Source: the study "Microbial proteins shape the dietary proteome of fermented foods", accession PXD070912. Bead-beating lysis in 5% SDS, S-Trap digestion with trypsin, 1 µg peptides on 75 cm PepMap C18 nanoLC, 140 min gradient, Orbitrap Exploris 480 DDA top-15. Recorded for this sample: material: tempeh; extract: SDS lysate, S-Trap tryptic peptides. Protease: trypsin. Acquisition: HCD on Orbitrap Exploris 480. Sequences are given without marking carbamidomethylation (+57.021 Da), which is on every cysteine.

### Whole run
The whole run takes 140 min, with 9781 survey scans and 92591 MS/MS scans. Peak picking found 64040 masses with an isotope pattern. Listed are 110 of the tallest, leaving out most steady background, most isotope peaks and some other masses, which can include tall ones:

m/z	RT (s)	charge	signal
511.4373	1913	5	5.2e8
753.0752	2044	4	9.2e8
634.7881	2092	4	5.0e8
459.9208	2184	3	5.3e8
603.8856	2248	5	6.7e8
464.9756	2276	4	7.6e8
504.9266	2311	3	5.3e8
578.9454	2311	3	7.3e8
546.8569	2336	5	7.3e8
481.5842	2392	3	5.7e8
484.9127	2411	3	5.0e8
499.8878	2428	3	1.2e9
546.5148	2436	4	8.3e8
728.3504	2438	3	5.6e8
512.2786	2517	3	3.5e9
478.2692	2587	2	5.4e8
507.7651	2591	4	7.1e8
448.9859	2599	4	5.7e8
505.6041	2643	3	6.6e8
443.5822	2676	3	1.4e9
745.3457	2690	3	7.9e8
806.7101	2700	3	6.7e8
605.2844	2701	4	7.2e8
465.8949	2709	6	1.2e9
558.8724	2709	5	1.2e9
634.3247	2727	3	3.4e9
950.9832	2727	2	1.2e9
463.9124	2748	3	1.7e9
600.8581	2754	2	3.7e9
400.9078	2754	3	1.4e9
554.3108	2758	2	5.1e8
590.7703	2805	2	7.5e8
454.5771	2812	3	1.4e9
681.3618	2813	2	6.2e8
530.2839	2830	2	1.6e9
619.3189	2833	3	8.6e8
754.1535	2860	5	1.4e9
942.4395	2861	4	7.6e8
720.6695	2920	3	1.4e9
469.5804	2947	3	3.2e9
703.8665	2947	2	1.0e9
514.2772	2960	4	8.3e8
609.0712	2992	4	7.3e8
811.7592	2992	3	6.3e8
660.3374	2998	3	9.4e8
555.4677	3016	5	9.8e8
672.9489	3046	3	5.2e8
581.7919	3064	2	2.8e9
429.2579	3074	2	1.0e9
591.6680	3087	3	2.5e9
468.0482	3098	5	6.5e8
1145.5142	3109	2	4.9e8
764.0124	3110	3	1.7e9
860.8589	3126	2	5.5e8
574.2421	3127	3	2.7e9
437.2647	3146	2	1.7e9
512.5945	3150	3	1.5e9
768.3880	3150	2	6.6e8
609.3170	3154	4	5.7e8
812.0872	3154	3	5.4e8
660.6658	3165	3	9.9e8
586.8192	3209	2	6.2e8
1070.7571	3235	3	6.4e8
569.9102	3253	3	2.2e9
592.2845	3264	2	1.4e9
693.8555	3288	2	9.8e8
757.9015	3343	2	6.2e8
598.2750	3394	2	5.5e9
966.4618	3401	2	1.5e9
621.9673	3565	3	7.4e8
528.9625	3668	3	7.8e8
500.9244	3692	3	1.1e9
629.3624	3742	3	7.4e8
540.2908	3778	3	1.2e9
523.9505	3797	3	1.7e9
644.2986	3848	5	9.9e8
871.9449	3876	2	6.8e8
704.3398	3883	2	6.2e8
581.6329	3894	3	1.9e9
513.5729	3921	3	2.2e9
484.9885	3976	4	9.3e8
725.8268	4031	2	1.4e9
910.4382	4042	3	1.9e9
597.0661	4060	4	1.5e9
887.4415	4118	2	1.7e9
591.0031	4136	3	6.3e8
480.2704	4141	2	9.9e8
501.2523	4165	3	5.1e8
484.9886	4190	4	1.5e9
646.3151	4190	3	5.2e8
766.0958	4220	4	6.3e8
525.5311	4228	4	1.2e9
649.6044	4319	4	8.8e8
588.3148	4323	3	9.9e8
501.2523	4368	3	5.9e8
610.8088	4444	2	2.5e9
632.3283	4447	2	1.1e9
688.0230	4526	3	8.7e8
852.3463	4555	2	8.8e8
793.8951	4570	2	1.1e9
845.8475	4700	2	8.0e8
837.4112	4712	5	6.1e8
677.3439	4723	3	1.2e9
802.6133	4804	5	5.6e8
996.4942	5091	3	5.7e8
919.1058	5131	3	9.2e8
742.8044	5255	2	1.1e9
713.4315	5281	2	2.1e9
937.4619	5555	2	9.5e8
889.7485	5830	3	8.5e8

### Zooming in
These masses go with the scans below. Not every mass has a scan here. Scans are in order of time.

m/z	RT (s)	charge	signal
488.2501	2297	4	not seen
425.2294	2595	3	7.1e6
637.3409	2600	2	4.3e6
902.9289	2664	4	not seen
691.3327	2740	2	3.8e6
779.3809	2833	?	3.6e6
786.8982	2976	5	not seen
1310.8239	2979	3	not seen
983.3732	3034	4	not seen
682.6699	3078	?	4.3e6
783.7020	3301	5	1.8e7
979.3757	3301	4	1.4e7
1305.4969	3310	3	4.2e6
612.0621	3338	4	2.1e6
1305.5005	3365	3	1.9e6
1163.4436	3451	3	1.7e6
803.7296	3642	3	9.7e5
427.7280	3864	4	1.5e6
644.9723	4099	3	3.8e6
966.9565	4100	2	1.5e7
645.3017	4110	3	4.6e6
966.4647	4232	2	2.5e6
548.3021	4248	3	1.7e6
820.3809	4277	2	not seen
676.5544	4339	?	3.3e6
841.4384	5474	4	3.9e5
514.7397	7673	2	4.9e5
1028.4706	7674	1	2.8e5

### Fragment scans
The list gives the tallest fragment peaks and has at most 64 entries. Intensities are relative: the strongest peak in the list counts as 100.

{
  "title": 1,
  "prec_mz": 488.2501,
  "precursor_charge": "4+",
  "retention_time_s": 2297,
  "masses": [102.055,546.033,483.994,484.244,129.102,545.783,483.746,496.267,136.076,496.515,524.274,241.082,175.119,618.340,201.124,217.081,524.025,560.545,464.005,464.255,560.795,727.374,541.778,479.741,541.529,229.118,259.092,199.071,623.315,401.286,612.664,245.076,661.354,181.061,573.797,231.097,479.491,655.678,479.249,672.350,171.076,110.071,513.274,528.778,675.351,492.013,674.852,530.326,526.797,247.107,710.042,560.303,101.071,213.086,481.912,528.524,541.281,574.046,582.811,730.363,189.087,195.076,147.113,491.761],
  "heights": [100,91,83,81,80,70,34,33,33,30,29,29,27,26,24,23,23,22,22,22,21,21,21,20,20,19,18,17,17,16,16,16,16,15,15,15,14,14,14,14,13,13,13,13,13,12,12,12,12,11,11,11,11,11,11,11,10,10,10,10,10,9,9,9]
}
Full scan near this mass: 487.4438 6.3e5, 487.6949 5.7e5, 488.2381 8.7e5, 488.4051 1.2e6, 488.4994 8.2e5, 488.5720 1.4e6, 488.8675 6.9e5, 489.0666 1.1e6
Suggested sequence: QYAKEYDHQEKELIR (confidence 90%)
Ions assigned: {"101.07": "a1", "102.06": "Imm-E", "110.07": "Imm-H", "136.08": "Imm-Y", "175.12": "y1", "401.29": "y3", "483.75": "p-H2O⁴⁺", "483.99": "p-NH3⁴⁺", "484.24": "p-NH3⁴⁺ iso1", "526.80": "y8²⁺", "530.33": "y4", "730.36": "y11²⁺"}

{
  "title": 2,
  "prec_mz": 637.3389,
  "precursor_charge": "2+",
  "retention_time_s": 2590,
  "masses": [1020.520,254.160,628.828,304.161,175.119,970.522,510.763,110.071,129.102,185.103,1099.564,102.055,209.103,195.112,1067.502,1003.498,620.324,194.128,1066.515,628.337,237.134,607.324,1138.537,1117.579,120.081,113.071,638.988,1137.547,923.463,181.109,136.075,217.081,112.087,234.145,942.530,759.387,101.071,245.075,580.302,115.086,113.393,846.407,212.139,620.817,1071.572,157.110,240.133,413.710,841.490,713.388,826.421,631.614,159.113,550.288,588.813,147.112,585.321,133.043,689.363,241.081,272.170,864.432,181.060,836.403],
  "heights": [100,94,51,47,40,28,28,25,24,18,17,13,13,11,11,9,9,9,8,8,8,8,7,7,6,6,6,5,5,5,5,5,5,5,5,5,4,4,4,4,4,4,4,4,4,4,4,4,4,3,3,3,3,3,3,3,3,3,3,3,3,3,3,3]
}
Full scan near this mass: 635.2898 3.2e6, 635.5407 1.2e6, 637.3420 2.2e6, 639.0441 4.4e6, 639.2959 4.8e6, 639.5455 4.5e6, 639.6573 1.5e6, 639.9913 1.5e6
Suggested sequence: PRPPHQKEER (confidence 99%)
Ions assigned: {"101.07": "Imm-Q", "102.06": "Imm-E", "110.07": "Imm-H", "112.09": "Imm-R-NH3", "175.12": "y1", "195.11": "int(PP)", "237.13": "b2-NH3", "254.16": "b2", "304.16": "y2", "413.71": "y6²⁺", "510.76": "y8²⁺", "550.29": "b9²⁺", "580.30": "y9-NH3²⁺", "585.32": "b5", "588.81": "y9²⁺", "628.34": "p-H2O²⁺", "628.83": "p-NH3²⁺", "689.36": "y5", "713.39": "b6", "826.42": "y6", "841.49": "b7", "923.46": "y7", "942.53": "a8", "970.52": "b8", "1003.50": "y8-NH3", "1020.52": "y8", "1071.57": "a9", "1099.56": "b9"}

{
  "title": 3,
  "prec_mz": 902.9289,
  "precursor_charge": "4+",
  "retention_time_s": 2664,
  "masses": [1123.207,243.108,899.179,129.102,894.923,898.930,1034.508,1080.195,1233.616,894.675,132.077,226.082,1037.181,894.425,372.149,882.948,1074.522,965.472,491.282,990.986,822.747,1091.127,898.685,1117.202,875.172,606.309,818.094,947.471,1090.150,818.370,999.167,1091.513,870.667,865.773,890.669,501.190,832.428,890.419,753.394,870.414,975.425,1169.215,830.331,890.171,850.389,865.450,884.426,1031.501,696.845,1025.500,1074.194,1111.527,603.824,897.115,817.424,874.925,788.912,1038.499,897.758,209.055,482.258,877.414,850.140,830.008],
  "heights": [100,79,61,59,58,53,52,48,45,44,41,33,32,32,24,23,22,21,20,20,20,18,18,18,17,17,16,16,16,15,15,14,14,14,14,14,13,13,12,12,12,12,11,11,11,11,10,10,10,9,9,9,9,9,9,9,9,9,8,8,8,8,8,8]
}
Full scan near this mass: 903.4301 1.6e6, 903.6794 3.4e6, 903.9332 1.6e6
Suggested sequence: NQEENTGNEKPSTISSETSALADKDASAKNSVASK (confidence 60%); else anything else (confidence 40%)
Ions assigned: {"129.10": "y1-H2O", "226.08": "b2-NH3", "243.11": "b2", "372.15": "b3", "491.28": "y5", "501.19": "b4", "850.39": "b16-NH3²⁺", "898.69": "p-NH3⁴⁺", "898.93": "p-NH3⁴⁺ iso1", "899.18": "p-NH3⁴⁺ iso2", "1025.50": "y21-NH3²⁺"}

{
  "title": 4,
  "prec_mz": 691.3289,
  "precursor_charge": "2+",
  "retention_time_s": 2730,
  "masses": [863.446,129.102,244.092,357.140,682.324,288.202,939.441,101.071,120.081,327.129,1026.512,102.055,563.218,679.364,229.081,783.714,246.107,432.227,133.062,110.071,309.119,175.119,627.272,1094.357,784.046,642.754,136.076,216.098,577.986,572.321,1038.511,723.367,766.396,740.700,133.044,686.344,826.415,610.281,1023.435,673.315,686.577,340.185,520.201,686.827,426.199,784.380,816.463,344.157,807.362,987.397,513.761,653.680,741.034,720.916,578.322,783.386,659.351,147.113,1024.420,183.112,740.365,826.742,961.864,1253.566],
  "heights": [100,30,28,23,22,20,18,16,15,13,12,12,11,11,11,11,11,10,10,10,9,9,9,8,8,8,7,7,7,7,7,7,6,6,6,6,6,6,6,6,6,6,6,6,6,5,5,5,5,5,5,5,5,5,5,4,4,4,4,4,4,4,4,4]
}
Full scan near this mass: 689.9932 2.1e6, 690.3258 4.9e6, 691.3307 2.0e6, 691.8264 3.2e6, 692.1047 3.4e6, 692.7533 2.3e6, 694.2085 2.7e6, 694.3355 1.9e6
Suggested sequence: QSQVSELKYEGN (confidence 98%)
Ions assigned: {"101.07": "a1", "102.06": "Imm-E", "133.06": "y1", "136.08": "Imm-Y", "216.10": "b2", "327.13": "b3-NH3", "344.16": "b3", "426.20": "b4-NH3", "610.28": "y5", "682.32": "p-H2O²⁺", "723.37": "y6", "939.44": "y8", "1038.51": "y9"}

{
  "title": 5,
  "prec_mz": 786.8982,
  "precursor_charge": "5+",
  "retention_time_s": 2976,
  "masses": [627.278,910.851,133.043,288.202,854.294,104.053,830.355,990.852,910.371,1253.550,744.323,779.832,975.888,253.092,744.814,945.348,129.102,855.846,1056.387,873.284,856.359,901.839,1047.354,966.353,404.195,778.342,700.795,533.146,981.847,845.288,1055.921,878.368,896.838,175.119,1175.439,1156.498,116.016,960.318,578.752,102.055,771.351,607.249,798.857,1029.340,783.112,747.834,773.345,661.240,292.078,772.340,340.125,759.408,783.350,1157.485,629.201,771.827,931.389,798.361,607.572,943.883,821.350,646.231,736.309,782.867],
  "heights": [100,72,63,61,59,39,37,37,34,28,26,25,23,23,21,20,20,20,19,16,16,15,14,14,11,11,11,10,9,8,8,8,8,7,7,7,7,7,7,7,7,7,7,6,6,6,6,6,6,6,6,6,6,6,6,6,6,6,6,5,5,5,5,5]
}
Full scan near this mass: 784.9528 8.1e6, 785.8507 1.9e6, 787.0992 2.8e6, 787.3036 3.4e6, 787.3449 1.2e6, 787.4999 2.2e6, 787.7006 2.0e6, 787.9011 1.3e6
Suggested sequence: DHSSSDDESSKPCCDLCMCTASM[+15.9949]PPQCHCADIR (confidence 99%)
Ions assigned: {"102.06": "Imm-E", "104.05": "Imm-M", "133.04": "Imm-C(cam)", "175.12": "y1", "253.09": "b2", "288.20": "y2", "292.08": "int(CM)", "340.13": "b3", "533.15": "int(PCCD)", "578.75": "y9²⁺", "607.25": "y15³⁺", "627.28": "y10²⁺", "646.23": "int(PCCDL)", "700.80": "y11²⁺", "747.83": "y13-CH4SO²⁺", "771.35": "y6", "779.83": "y13²⁺", "798.36": "y14-CH4SO²⁺", "798.86": "y14-CH4SO²⁺ iso1", "821.35": "y14-H2O²⁺", "830.36": "y14²⁺", "845.29": "b15-H2O²⁺", "854.29": "b15²⁺", "873.28": "b8", "878.37": "y15-CH4SO²⁺", "901.84": "b16-H2O²⁺", "910.37": "y15²⁺", "931.39": "y7", "960.32": "b9", "975.89": "y16²⁺", "981.85": "b17-H2O²⁺", "990.85": "b17²⁺", "1029.34": "b10-H2O", "1047.35": "b10", "1156.50": "y9", "1175.44": "b11", "1253.55": "y10"}

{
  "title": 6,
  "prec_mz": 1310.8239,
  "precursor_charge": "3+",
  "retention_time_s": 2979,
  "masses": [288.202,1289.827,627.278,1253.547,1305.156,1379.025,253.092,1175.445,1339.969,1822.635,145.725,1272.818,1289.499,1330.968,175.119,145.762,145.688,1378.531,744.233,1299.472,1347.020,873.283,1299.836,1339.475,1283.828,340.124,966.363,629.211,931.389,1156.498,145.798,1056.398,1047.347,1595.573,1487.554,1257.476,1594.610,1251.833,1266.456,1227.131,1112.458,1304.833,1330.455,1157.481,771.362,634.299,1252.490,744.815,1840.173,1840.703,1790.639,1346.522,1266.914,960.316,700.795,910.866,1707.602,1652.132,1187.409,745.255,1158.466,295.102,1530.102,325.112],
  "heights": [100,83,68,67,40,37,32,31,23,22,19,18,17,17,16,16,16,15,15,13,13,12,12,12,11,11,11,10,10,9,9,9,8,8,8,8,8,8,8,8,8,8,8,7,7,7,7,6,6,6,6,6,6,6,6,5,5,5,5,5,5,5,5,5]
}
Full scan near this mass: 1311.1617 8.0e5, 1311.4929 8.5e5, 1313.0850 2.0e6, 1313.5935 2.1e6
Same neutral mass as scan 5, at another charge and at about the same time. The peaks in common include scan 5's y1, y2, y6, y7, y9, y10, y10²⁺ and y11²⁺.
Suggested sequence: DHSSSDDESSKPCCDLCMCTASM[+15.9949]PPQCHCADIR (confidence 70%); else DHSSSDDESSKPCCDLCM[+15.9949]CTASMPPQCHCADIR (confidence 30%)
The doubt is over which residue is modified.
Ions assigned for the leading candidate: {"175.12": "y1", "253.09": "b2", "288.20": "y2", "340.12": "b3", "627.28": "y10²⁺", "629.21": "b6", "634.30": "y5", "700.80": "y11²⁺", "744.23": "b7", "771.36": "y6", "873.28": "b8", "931.39": "y7", "960.32": "b9", "1047.35": "b10", "1112.46": "y18²⁺", "1156.50": "y9", "1175.45": "b11", "1253.55": "y10", "1289.50": "p-CH4SO³⁺", "1304.83": "p-H2O³⁺", "1305.16": "p-NH3³⁺", "1330.46": "b23-H2O²⁺", "1330.97": "b23-H2O²⁺ iso1", "1339.48": "b23²⁺", "1339.97": "b23²⁺ iso1", "1346.52": "y22-CH4SO²⁺", "1347.02": "y22-CH4SO²⁺ iso1", "1378.53": "y22²⁺", "1379.03": "y22²⁺ iso1", "1707.60": "b15"}

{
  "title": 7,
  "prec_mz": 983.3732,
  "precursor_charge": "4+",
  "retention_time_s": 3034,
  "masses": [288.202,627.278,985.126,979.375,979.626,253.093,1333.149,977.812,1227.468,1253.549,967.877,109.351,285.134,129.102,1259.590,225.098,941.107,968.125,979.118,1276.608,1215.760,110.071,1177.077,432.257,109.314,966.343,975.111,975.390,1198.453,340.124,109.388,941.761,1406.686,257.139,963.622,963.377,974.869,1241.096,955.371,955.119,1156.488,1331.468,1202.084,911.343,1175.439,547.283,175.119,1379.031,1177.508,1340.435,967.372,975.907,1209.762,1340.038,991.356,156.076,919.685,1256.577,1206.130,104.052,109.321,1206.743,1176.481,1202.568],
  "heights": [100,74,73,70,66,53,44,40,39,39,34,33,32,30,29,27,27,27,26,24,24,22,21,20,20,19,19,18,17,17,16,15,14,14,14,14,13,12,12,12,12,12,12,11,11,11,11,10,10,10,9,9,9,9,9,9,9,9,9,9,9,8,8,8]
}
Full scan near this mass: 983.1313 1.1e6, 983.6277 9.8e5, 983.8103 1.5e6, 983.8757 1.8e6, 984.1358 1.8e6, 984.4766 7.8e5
Suggested sequence: DHSSSDDESSKPCCDLCM[+15.9949]CTASMPPQCHCADIR (confidence 45%); else DHSSSDDESSKPCCDLCMCTASM[+15.9949]PPQCHCADIR (confidence 35%); else DHSSSDDESSKP[+15.9949]CCDLCMCTASMPPQCHCADIR (confidence 5%)
The doubt is over which residue is modified.
Ions assigned for the leading candidate: {"104.05": "Imm-M", "110.07": "Imm-H", "175.12": "y1", "225.10": "a2", "253.09": "b2", "288.20": "y2", "340.12": "b3", "627.28": "y10²⁺", "967.37": "y16-NH3²⁺", "979.12": "p-NH3⁴⁺", "979.38": "p-NH3⁴⁺ iso1", "979.63": "p-NH3⁴⁺ iso2", "1156.49": "y9", "1175.44": "b11", "1253.55": "y10"}

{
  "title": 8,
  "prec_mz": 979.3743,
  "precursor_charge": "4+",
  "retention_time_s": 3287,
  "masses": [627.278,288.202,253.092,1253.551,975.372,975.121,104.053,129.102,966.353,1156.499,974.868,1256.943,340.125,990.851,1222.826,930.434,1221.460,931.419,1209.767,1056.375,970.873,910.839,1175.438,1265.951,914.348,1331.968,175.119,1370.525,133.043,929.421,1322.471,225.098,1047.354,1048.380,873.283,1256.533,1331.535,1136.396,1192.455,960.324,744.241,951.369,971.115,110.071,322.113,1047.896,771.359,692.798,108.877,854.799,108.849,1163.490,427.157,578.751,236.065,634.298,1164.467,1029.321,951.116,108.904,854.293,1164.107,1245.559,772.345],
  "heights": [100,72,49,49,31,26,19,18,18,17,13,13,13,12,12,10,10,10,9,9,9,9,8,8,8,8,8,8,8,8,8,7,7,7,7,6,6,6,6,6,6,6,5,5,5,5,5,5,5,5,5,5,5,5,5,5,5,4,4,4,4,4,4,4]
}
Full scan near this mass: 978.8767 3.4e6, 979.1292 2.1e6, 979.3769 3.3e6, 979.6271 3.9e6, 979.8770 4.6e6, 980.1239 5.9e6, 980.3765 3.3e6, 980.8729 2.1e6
Compared with scan 5, this peptide measures about 15.99 Da lighter. Recurring here: scan 5's b17²⁺, y1, y2, y6, y9, y9²⁺, y10 and y10²⁺. Shifted by that mass, divided by the ion's charge: scan 5's y11²⁺ to 692.80.
Suggested sequence: DHSSSDDESSKPCCDLCMCTASMPPQCHCADIR (confidence 99%)
Ions assigned: {"104.05": "Imm-M", "110.07": "Imm-H", "133.04": "Imm-C(cam)", "175.12": "y1", "225.10": "a2", "253.09": "b2", "288.20": "y2", "322.11": "b3-H2O", "340.13": "b3", "427.16": "b4", "578.75": "y9²⁺", "627.28": "y10²⁺", "634.30": "y5", "692.80": "y11²⁺", "744.24": "b7", "771.36": "y6", "854.29": "b15²⁺", "854.80": "b15²⁺ iso1", "873.28": "b8", "910.84": "b16²⁺", "960.32": "b9", "974.87": "p-H2O⁴⁺", "975.12": "p-NH3⁴⁺", "975.37": "p-NH3⁴⁺ iso1", "990.85": "b17²⁺", "1047.35": "b10", "1047.90": "y17²⁺", "1056.38": "b18²⁺", "1136.40": "b19²⁺", "1156.50": "y9", "1175.44": "b11", "1192.46": "y30³⁺", "1209.77": "b31³⁺", "1221.46": "y31³⁺", "1253.55": "y10", "1256.94": "b22-H2O²⁺", "1265.95": "b22²⁺", "1322.47": "b23-H2O²⁺", "1370.53": "y22²⁺"}

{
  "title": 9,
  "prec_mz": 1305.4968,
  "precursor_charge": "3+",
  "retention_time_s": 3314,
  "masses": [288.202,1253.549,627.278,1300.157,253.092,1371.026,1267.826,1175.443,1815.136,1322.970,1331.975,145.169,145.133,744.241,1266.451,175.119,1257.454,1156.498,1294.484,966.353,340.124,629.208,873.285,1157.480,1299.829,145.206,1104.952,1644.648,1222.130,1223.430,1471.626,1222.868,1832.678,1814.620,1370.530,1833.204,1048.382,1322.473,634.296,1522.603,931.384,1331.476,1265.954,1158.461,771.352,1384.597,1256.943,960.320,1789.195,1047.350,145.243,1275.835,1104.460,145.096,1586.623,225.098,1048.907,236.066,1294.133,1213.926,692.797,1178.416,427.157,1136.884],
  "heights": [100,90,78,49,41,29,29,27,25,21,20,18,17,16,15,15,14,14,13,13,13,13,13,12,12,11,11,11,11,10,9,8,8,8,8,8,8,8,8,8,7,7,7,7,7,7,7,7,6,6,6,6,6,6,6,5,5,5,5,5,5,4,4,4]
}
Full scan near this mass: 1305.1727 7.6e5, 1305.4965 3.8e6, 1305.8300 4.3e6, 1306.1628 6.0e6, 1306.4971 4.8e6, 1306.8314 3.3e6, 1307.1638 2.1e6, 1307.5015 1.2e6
The same neutral mass as scan 8, at another charge and at about the same time. The peaks in common include scan 8's y2, y5, y6, y9, y10, y10²⁺, y11²⁺ and y22²⁺.
Suggested sequence: DHSSSDDESSKPCCDLCMCTASMPPQCHCADIR (confidence 99%)
Ions assigned: {"175.12": "y1", "225.10": "a2", "253.09": "b2", "288.20": "y2", "340.12": "b3", "427.16": "b4", "627.28": "y10²⁺", "629.21": "b6", "634.30": "y5", "692.80": "y11²⁺", "744.24": "b7", "771.35": "y6", "873.29": "b8", "931.38": "y7", "960.32": "b9", "1047.35": "b10", "1156.50": "y9", "1175.44": "b11", "1213.93": "b21-NH3²⁺", "1253.55": "y10", "1256.94": "b22-H2O²⁺", "1257.45": "b22-H2O²⁺ iso1", "1265.95": "b22²⁺", "1266.45": "b22²⁺ iso1", "1299.83": "p-NH3³⁺", "1300.16": "p-NH3³⁺ iso1", "1331.48": "b23²⁺", "1331.98": "b23²⁺ iso1", "1370.53": "y22²⁺", "1384.60": "y11", "1471.63": "y12"}

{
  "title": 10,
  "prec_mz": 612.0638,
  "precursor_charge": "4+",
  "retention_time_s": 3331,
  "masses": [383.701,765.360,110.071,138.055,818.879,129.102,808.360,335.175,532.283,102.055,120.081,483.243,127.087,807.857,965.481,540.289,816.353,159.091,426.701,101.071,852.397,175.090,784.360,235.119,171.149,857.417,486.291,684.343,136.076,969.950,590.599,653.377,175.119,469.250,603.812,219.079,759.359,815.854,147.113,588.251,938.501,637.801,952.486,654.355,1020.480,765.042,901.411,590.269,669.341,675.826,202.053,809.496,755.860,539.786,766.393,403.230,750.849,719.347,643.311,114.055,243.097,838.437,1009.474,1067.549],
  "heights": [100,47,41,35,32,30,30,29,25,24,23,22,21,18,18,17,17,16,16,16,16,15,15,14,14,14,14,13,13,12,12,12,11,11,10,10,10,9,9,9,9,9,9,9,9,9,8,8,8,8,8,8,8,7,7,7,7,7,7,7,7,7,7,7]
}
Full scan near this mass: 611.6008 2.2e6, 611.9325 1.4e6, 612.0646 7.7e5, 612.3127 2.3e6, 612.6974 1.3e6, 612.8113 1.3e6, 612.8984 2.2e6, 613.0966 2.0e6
Suggested sequence: HRVESEGGLIQTWNSQHPELK (confidence 90%)
Ions assigned: {"101.07": "Imm-Q", "102.06": "Imm-E", "110.07": "Imm-H", "129.10": "y1-H2O", "147.11": "y1", "159.09": "Imm-W", "426.70": "b8²⁺", "483.24": "b9²⁺", "486.29": "y4", "539.79": "b10²⁺", "603.81": "b11²⁺", "675.83": "y11-NH3²⁺", "684.34": "y11²⁺", "838.44": "y7", "852.40": "b8", "952.49": "y8", "965.48": "b9", "1020.48": "b18-NH3²⁺"}

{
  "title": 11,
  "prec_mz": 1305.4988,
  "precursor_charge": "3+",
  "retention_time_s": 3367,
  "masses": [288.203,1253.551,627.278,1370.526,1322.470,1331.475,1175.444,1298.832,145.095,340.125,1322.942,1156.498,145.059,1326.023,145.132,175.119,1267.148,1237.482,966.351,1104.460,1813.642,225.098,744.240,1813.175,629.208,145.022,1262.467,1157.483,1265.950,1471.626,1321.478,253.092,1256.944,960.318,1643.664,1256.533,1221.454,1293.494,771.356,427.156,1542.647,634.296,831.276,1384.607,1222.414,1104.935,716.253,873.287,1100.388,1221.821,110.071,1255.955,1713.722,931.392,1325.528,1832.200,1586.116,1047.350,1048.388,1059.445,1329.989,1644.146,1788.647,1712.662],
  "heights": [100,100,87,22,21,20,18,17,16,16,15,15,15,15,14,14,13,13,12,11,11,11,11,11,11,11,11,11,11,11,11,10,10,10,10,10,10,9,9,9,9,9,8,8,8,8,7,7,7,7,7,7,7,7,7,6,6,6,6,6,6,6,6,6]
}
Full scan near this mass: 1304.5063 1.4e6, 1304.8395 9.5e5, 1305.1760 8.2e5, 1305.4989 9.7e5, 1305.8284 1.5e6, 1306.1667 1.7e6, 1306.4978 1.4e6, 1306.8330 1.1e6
Same precursor as scan 9. Shared peaks include that scan's y6, y7, y9, y10, y10²⁺, y11, y12 and y22²⁺.
Suggested sequence: DHSSSDDESSKPCCDLCMCTASMPPQCHCADIR (confidence 99%)
Ions assigned: {"110.07": "Imm-H", "175.12": "y1", "225.10": "a2", "253.09": "b2", "288.20": "y2", "340.13": "b3", "427.16": "b4", "627.28": "y10²⁺", "629.21": "b6", "634.30": "y5", "716.25": "a7", "744.24": "b7", "771.36": "y6", "873.29": "b8", "931.39": "y7", "960.32": "b9", "1047.35": "b10", "1059.45": "y8", "1104.46": "y18²⁺", "1156.50": "y9", "1175.44": "b11", "1253.55": "y10", "1256.94": "b22-H2O²⁺", "1265.95": "b22²⁺", "1267.15": "y32³⁺", "1322.47": "b23-H2O²⁺", "1322.94": "b23-NH3²⁺", "1331.48": "b23²⁺", "1370.53": "y22²⁺", "1384.61": "y11", "1471.63": "y12", "1542.65": "y13", "1586.12": "y26²⁺"}

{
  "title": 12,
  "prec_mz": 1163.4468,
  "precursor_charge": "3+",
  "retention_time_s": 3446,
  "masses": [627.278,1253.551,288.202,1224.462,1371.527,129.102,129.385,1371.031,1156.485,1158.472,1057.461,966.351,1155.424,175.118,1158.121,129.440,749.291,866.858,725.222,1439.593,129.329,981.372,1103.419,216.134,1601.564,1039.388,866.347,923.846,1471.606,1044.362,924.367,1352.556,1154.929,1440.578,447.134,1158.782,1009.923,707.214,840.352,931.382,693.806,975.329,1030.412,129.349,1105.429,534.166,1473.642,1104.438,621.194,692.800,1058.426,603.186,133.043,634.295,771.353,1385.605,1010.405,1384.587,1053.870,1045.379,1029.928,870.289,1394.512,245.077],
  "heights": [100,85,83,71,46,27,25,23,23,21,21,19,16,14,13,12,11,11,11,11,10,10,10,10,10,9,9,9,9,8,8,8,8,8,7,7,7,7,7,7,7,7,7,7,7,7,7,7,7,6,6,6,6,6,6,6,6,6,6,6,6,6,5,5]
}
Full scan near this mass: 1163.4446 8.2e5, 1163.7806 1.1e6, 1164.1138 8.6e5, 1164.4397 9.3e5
Against scan 8, this peptide measures about 426.15 Da lighter. Shared peaks include scan 8's y1, y2, y5, y6, y9, y10, y10²⁺ and y11²⁺. Moved by the same mass: that scan's b8 to 447.13 (b4 here), b9 to 534.17 (b5 here), b10 to 621.19 (b6 here), b11 to 749.29 (b7 here).
Suggested sequence: SDDESSKPCCDLCMCTASMPPQCHCADIR (confidence 99%)
Ions assigned: {"133.04": "Imm-C(cam)", "175.12": "y1", "216.13": "int(SK)", "245.08": "int(DE)", "288.20": "y2", "447.13": "b4", "534.17": "b5", "603.19": "b6-H2O", "621.19": "b6", "627.28": "y10²⁺", "634.30": "y5", "692.80": "y11²⁺", "749.29": "b7", "771.35": "y6", "931.38": "y7", "1039.39": "y17-NH3²⁺", "1044.36": "b18-NH3²⁺", "1104.44": "y18²⁺", "1156.49": "y9", "1253.55": "y10", "1384.59": "y11", "1394.51": "b12", "1471.61": "y12"}

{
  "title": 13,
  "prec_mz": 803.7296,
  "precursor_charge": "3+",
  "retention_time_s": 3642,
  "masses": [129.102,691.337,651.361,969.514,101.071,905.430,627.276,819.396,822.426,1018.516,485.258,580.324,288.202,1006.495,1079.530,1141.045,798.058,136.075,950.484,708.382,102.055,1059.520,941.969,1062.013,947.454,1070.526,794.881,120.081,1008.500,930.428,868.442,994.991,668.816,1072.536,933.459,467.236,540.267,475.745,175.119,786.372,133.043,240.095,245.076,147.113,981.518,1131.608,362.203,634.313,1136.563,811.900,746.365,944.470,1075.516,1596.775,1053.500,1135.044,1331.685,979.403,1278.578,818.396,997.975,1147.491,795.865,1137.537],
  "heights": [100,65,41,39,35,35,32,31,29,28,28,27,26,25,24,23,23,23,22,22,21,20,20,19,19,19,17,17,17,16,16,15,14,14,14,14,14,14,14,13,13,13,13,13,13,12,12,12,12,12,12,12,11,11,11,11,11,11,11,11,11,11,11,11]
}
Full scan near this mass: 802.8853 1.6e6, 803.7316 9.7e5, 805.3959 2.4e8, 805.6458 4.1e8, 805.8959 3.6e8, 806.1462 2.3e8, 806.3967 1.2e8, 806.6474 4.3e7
Suggested sequence: KYEAEDQDVSLLLSEQEREK (confidence 90%)
Ions assigned: {"101.07": "Imm-Q", "102.06": "Imm-E", "129.10": "y1-H2O", "136.08": "Imm-Y", "147.11": "y1", "798.06": "p-NH3³⁺", "818.40": "y6", "905.43": "y7", "950.48": "y16-H2O²⁺", "979.40": "b8", "994.99": "y17²⁺", "1018.52": "y8", "1059.52": "y18²⁺", "1131.61": "y9", "1141.05": "y19²⁺", "1147.49": "b10-H2O", "1278.58": "b11"}

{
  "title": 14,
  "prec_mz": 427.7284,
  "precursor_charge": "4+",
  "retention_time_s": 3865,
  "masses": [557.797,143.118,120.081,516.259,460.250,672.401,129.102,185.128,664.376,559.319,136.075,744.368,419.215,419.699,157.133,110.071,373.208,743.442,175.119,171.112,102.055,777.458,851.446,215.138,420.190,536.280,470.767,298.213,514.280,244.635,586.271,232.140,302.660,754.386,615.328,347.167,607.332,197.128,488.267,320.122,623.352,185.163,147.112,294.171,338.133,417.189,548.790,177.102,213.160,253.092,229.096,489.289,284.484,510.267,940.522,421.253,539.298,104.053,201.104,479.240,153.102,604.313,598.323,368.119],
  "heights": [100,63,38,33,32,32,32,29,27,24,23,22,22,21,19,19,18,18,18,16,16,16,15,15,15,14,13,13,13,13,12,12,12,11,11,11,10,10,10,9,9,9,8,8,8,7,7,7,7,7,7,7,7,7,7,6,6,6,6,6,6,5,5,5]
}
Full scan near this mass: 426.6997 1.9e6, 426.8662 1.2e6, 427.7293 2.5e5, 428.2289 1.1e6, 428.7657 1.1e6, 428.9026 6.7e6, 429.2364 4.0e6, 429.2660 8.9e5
Suggested sequence: MREVVELPMLHPEK (confidence 99%)
Ions assigned: {"102.06": "Imm-E", "104.05": "Imm-M", "110.07": "Imm-H", "129.10": "y1-H2O", "147.11": "y1", "284.48": "y7³⁺", "373.21": "y3", "417.19": "b3", "488.27": "a4", "510.27": "y4", "516.26": "b4", "615.33": "b5", "623.35": "y5", "744.37": "b6", "754.39": "y6", "851.45": "y7"}

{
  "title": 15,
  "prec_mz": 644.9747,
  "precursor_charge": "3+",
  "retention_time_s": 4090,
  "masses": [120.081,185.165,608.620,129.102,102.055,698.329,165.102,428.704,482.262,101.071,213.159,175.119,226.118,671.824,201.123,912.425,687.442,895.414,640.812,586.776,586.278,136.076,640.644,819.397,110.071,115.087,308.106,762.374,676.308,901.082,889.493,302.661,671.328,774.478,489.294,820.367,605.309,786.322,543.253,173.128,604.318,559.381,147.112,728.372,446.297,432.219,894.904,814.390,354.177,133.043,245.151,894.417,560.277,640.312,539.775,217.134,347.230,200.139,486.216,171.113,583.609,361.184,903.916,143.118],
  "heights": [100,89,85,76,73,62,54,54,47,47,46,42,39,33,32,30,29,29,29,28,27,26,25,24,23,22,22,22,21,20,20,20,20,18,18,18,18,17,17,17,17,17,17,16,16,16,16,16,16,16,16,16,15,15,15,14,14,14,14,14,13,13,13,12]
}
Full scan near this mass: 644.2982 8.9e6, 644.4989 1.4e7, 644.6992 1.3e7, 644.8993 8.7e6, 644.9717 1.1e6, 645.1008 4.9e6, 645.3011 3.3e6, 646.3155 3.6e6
Suggested sequence: N[+0.9840]LQGENEEEDSGAIVTVK (confidence 50%); else NLQGEN[+0.9840]EEEDSGAIVTVK (confidence 25%); else NLQ[+0.9840]GENEEEDSGAIVTVK (confidence 5%); else anything else (confidence 20%)
The doubt is over which residue is modified.
Ions assigned for the leading candidate: {"101.07": "Imm-Q", "102.06": "Imm-E", "129.10": "y1-H2O", "147.11": "y1", "201.12": "a2", "347.23": "y3", "446.30": "y4", "559.38": "y5", "687.44": "y7", "774.48": "y8", "786.32": "b7", "889.49": "y9"}

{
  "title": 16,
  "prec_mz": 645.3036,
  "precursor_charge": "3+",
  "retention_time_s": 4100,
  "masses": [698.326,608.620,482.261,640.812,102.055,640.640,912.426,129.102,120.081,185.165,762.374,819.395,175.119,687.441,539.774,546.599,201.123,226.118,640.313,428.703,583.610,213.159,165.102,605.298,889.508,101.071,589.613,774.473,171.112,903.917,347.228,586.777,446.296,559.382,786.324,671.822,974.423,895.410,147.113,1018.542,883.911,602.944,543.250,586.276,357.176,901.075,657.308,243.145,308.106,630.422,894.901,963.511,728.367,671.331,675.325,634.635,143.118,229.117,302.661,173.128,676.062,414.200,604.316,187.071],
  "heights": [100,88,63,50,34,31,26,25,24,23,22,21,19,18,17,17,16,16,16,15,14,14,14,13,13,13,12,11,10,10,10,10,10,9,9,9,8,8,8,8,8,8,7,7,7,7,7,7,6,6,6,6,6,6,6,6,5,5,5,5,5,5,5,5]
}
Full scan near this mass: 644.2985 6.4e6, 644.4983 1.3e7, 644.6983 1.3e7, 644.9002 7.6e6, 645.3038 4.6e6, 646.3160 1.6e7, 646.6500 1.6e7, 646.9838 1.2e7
Suggested sequence: N[+0.9840]LQGENEEEDSGAIVTVK with an M+1 precursor (confidence 85%); else anything else (confidence 15%)
Ions assigned: {"101.07": "Imm-Q", "102.06": "Imm-E", "129.10": "y1-H2O", "147.11": "y1", "201.12": "a2", "229.12": "b2", "347.23": "y3", "357.18": "b3", "414.20": "b4", "446.30": "y4", "543.25": "b5", "559.38": "y5", "630.42": "y6", "687.44": "y7", "774.47": "y8", "786.32": "b7", "889.51": "y9", "1018.54": "y10"}

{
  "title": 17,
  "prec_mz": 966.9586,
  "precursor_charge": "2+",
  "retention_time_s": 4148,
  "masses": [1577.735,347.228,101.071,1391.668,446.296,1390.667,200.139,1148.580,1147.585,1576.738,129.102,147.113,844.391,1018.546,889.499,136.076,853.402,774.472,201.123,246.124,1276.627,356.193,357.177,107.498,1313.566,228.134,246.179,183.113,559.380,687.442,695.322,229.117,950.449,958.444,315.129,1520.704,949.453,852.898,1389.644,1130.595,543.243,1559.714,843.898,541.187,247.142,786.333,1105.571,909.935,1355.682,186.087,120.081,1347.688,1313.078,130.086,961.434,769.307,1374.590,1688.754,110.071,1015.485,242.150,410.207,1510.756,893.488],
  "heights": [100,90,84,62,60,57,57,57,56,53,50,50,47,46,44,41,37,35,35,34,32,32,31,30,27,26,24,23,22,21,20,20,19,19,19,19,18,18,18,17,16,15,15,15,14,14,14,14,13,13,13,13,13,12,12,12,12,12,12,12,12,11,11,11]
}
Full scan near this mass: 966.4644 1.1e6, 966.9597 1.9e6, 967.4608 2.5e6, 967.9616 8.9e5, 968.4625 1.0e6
Suggested sequence: N[+0.9840]LQGENEEEDSGAIVTVK (confidence 80%); else NLQ[+0.9840]GENEEEDSGAIVTVK (confidence 10%); else NLQGEN[+0.9840]EEEDSGAIVTVK (confidence 5%)
The doubt is over which residue is modified.
Ions assigned for the leading candidate: {"101.07": "Imm-Q", "129.10": "y1-H2O", "130.09": "y1-NH3", "147.11": "y1", "186.09": "int(QG)", "201.12": "a2", "229.12": "b2", "242.15": "int(LQ)", "246.18": "y2", "315.13": "int(QGE)", "347.23": "y3", "357.18": "b3", "446.30": "y4", "543.24": "b5", "559.38": "y5", "687.44": "y7", "769.31": "b7-NH3", "774.47": "y8", "786.33": "b7", "843.90": "y16-H2O²⁺", "844.39": "y16-NH3²⁺", "852.90": "y16²⁺", "853.40": "y16²⁺ iso1", "889.50": "y9", "958.44": "p-NH3²⁺", "1018.55": "y10", "1147.59": "y11", "1148.58": "y11 iso1", "1276.63": "y12", "1390.67": "y13", "1391.67": "y13 iso1", "1559.71": "y15-NH3", "1576.74": "y15", "1577.74": "y15 iso1"}

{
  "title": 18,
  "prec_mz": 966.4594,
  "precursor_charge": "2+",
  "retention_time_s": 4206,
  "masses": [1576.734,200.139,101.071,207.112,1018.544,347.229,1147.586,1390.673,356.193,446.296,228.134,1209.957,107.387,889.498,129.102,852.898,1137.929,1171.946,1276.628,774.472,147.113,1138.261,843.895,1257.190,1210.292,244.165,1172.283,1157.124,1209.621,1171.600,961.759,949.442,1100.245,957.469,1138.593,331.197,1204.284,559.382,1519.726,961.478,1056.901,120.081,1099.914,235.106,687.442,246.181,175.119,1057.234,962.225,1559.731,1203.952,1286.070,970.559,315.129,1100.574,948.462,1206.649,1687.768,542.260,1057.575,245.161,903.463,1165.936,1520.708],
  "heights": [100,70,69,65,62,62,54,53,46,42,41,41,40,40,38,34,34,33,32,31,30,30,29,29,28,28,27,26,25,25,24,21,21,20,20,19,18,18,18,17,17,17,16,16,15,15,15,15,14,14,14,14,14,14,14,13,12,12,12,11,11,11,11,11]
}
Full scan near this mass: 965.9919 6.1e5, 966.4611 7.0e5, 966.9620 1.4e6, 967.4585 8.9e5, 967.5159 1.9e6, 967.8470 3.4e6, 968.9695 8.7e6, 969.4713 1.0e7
Suggested sequence: NLQGENEEEDSGAIVTVK (confidence 99%)
Ions assigned: {"101.07": "Imm-Q", "129.10": "y1-H2O", "147.11": "y1", "200.14": "a2", "228.13": "b2", "246.18": "y2", "315.13": "int(QGE)", "347.23": "y3", "356.19": "b3", "446.30": "y4", "542.26": "b5", "559.38": "y5", "687.44": "y7", "774.47": "y8", "843.90": "y16-H2O²⁺", "852.90": "y16²⁺", "889.50": "y9", "1018.54": "y10", "1147.59": "y11", "1276.63": "y12", "1390.67": "y13", "1519.73": "y14", "1576.73": "y15", "1687.77": "y16-NH3"}

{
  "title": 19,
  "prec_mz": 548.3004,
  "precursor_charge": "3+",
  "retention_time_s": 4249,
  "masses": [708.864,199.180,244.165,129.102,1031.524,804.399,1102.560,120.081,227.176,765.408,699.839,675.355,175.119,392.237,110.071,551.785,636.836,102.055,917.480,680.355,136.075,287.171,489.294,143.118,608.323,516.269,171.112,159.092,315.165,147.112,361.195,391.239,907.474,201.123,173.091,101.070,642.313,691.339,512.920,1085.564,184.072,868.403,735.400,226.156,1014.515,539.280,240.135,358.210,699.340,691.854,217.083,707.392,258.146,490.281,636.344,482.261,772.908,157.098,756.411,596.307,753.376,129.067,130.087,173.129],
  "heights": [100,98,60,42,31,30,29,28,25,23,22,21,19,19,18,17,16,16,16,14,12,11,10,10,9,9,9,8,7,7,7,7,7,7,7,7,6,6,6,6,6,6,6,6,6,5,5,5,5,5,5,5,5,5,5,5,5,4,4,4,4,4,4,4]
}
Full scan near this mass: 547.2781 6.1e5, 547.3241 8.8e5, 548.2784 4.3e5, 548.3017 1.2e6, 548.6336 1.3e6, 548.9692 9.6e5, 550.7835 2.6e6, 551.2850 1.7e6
Suggested sequence: LLGSGLANLEGEKWR (confidence 99%)
Ions assigned: {"102.06": "Imm-E", "143.12": "int(LG-CO)", "159.09": "Imm-W", "171.11": "int(LG)", "175.12": "y1", "199.18": "a2", "227.18": "b2", "240.14": "int(EK-H2O)", "258.15": "int(EK)", "315.17": "int(GEK)", "361.20": "y2", "489.29": "y3", "516.27": "y8²⁺", "551.79": "y9²⁺", "608.32": "y10²⁺", "636.84": "y11²⁺", "675.36": "y5", "680.36": "y12²⁺", "708.86": "y13²⁺", "756.41": "y14-H2O²⁺", "765.41": "y14²⁺", "804.40": "y6", "917.48": "y7", "1031.52": "y8", "1102.56": "y9"}

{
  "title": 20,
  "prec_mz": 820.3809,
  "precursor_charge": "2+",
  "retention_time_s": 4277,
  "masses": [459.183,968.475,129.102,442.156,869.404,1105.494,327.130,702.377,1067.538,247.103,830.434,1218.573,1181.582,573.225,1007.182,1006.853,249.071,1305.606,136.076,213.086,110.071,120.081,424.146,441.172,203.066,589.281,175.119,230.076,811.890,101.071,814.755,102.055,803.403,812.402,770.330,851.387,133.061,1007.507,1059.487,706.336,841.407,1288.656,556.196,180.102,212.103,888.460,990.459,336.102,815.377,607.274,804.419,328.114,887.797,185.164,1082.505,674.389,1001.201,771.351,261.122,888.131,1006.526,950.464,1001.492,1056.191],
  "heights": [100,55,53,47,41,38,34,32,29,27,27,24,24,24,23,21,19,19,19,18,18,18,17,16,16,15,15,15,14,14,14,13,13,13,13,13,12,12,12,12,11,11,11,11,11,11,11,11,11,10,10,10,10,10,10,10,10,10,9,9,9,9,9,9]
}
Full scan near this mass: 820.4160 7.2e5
Suggested sequence: VPSGTTYYVVNPDNN (confidence 99%)
Ions assigned: {"133.06": "y1", "136.08": "Imm-Y", "230.08": "y2-NH3", "247.10": "y2", "327.13": "int(NPD)", "441.17": "y4-H2O", "442.16": "y4-NH3", "459.18": "y4", "556.20": "y5-NH3", "573.23": "y5", "607.27": "int(PSGTTY)", "706.34": "b7", "841.41": "a8", "851.39": "b8-H2O", "869.40": "b8", "950.46": "b9-H2O", "968.48": "b9", "1067.54": "b10", "1181.58": "b11"}

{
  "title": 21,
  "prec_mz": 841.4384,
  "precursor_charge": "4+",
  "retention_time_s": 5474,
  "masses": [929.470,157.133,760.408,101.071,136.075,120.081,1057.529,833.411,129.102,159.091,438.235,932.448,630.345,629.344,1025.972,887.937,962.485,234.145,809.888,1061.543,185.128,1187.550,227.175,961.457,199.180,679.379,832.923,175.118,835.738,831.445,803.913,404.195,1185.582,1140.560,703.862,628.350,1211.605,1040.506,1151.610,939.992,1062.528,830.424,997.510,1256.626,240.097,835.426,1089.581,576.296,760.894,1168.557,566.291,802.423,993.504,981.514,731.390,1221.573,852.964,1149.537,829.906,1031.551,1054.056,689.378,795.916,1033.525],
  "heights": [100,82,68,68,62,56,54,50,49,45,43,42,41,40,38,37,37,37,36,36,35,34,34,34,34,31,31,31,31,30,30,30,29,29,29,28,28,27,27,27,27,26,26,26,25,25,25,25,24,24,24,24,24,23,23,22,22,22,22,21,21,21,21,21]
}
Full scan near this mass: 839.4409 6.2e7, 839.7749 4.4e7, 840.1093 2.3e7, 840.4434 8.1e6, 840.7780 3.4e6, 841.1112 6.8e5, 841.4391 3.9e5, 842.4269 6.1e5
Suggested sequence: AIPVNKPGRFESFFLSSTQAQQSYLQGFSK (confidence 90%)
Ions assigned: {"101.07": "Imm-Q", "120.08": "Imm-F", "129.10": "y1-H2O", "136.08": "Imm-Y", "157.13": "a2", "185.13": "b2", "234.15": "y2", "438.24": "y4", "566.29": "y5", "679.38": "y6", "795.92": "b14²⁺", "929.47": "y8", "981.51": "b18-NH3²⁺", "1040.51": "y9-NH3", "1054.06": "b19²⁺", "1057.53": "y9", "1089.58": "b20²⁺", "1168.56": "y10-NH3", "1185.58": "y10", "1256.63": "y11"}

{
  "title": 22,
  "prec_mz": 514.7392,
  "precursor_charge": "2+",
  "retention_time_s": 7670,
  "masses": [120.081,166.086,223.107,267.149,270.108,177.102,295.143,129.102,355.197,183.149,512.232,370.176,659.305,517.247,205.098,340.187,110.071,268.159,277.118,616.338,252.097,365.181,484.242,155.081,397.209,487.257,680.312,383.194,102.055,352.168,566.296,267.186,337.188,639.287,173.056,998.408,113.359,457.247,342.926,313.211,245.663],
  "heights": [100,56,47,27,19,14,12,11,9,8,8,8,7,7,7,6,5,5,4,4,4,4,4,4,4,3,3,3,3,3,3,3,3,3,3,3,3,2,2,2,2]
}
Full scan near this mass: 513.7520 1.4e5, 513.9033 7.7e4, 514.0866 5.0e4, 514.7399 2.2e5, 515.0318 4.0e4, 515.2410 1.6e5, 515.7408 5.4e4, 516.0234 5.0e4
Suggested sequence: DGPLEFFGF (confidence 99%)
Ions assigned: {"102.06": "Imm-E", "120.08": "Imm-F", "155.08": "int(GP)", "166.09": "y1", "173.06": "b2", "205.10": "y2-H2O", "223.11": "y2", "252.10": "b3-H2O", "267.15": "int(FF-CO)", "270.11": "b3", "277.12": "int(EF)", "295.14": "int(FF)", "340.19": "int(PLE)", "352.17": "y3-H2O", "355.20": "a4", "365.18": "b4-H2O", "370.18": "y3", "383.19": "b4", "397.21": "int(GPLE)", "484.24": "a5", "487.26": "int(PLEF)", "512.23": "b5", "517.25": "y4", "659.31": "b6"}

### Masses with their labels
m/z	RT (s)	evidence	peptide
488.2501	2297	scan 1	QYAKEYDHQEKELIR
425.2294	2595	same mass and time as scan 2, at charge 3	PRPPHQKEER
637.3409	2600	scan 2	PRPPHQKEER
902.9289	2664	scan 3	NQEENTGNEKPSTISSETSALADKDASAKNSVASK (uncertain)
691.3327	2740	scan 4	QSQVSELKYEGN
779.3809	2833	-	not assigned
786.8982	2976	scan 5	DHSSSDDESSKPCCDLCMCTASM[+15.9949]PPQCHCADIR
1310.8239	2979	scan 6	DHSSSDDESSKPCCDLCMCTASM[+15.9949]PPQCHCADIR (site uncertain)
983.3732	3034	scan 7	DHSSSDDESSKPCCDLCM[+15.9949]CTASMPPQCHCADIR (site uncertain)
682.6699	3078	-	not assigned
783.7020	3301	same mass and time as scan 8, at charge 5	DHSSSDDESSKPCCDLCMCTASMPPQCHCADIR
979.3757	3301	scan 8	DHSSSDDESSKPCCDLCMCTASMPPQCHCADIR
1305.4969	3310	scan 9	DHSSSDDESSKPCCDLCMCTASMPPQCHCADIR
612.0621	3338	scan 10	HRVESEGGLIQTWNSQHPELK
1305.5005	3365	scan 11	DHSSSDDESSKPCCDLCMCTASMPPQCHCADIR
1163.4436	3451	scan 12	SDDESSKPCCDLCMCTASMPPQCHCADIR
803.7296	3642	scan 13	KYEAEDQDVSLLLSEQEREK
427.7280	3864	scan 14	MREVVELPMLHPEK
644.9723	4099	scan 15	N[+0.9840]LQGENEEEDSGAIVTVK (site uncertain)
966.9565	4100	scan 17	N[+0.9840]LQGENEEEDSGAIVTVK (site uncertain)
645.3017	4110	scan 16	N[+0.9840]LQGENEEEDSGAIVTVK with an M+1 precursor
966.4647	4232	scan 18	NLQGENEEEDSGAIVTVK
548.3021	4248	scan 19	LLGSGLANLEGEKWR
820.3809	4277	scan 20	VPSGTTYYVVNPDNN
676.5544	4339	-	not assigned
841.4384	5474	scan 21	AIPVNKPGRFESFFLSSTQAQQSYLQGFSK
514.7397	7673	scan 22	DGPLEFFGF
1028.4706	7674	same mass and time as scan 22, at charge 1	DGPLEFFGF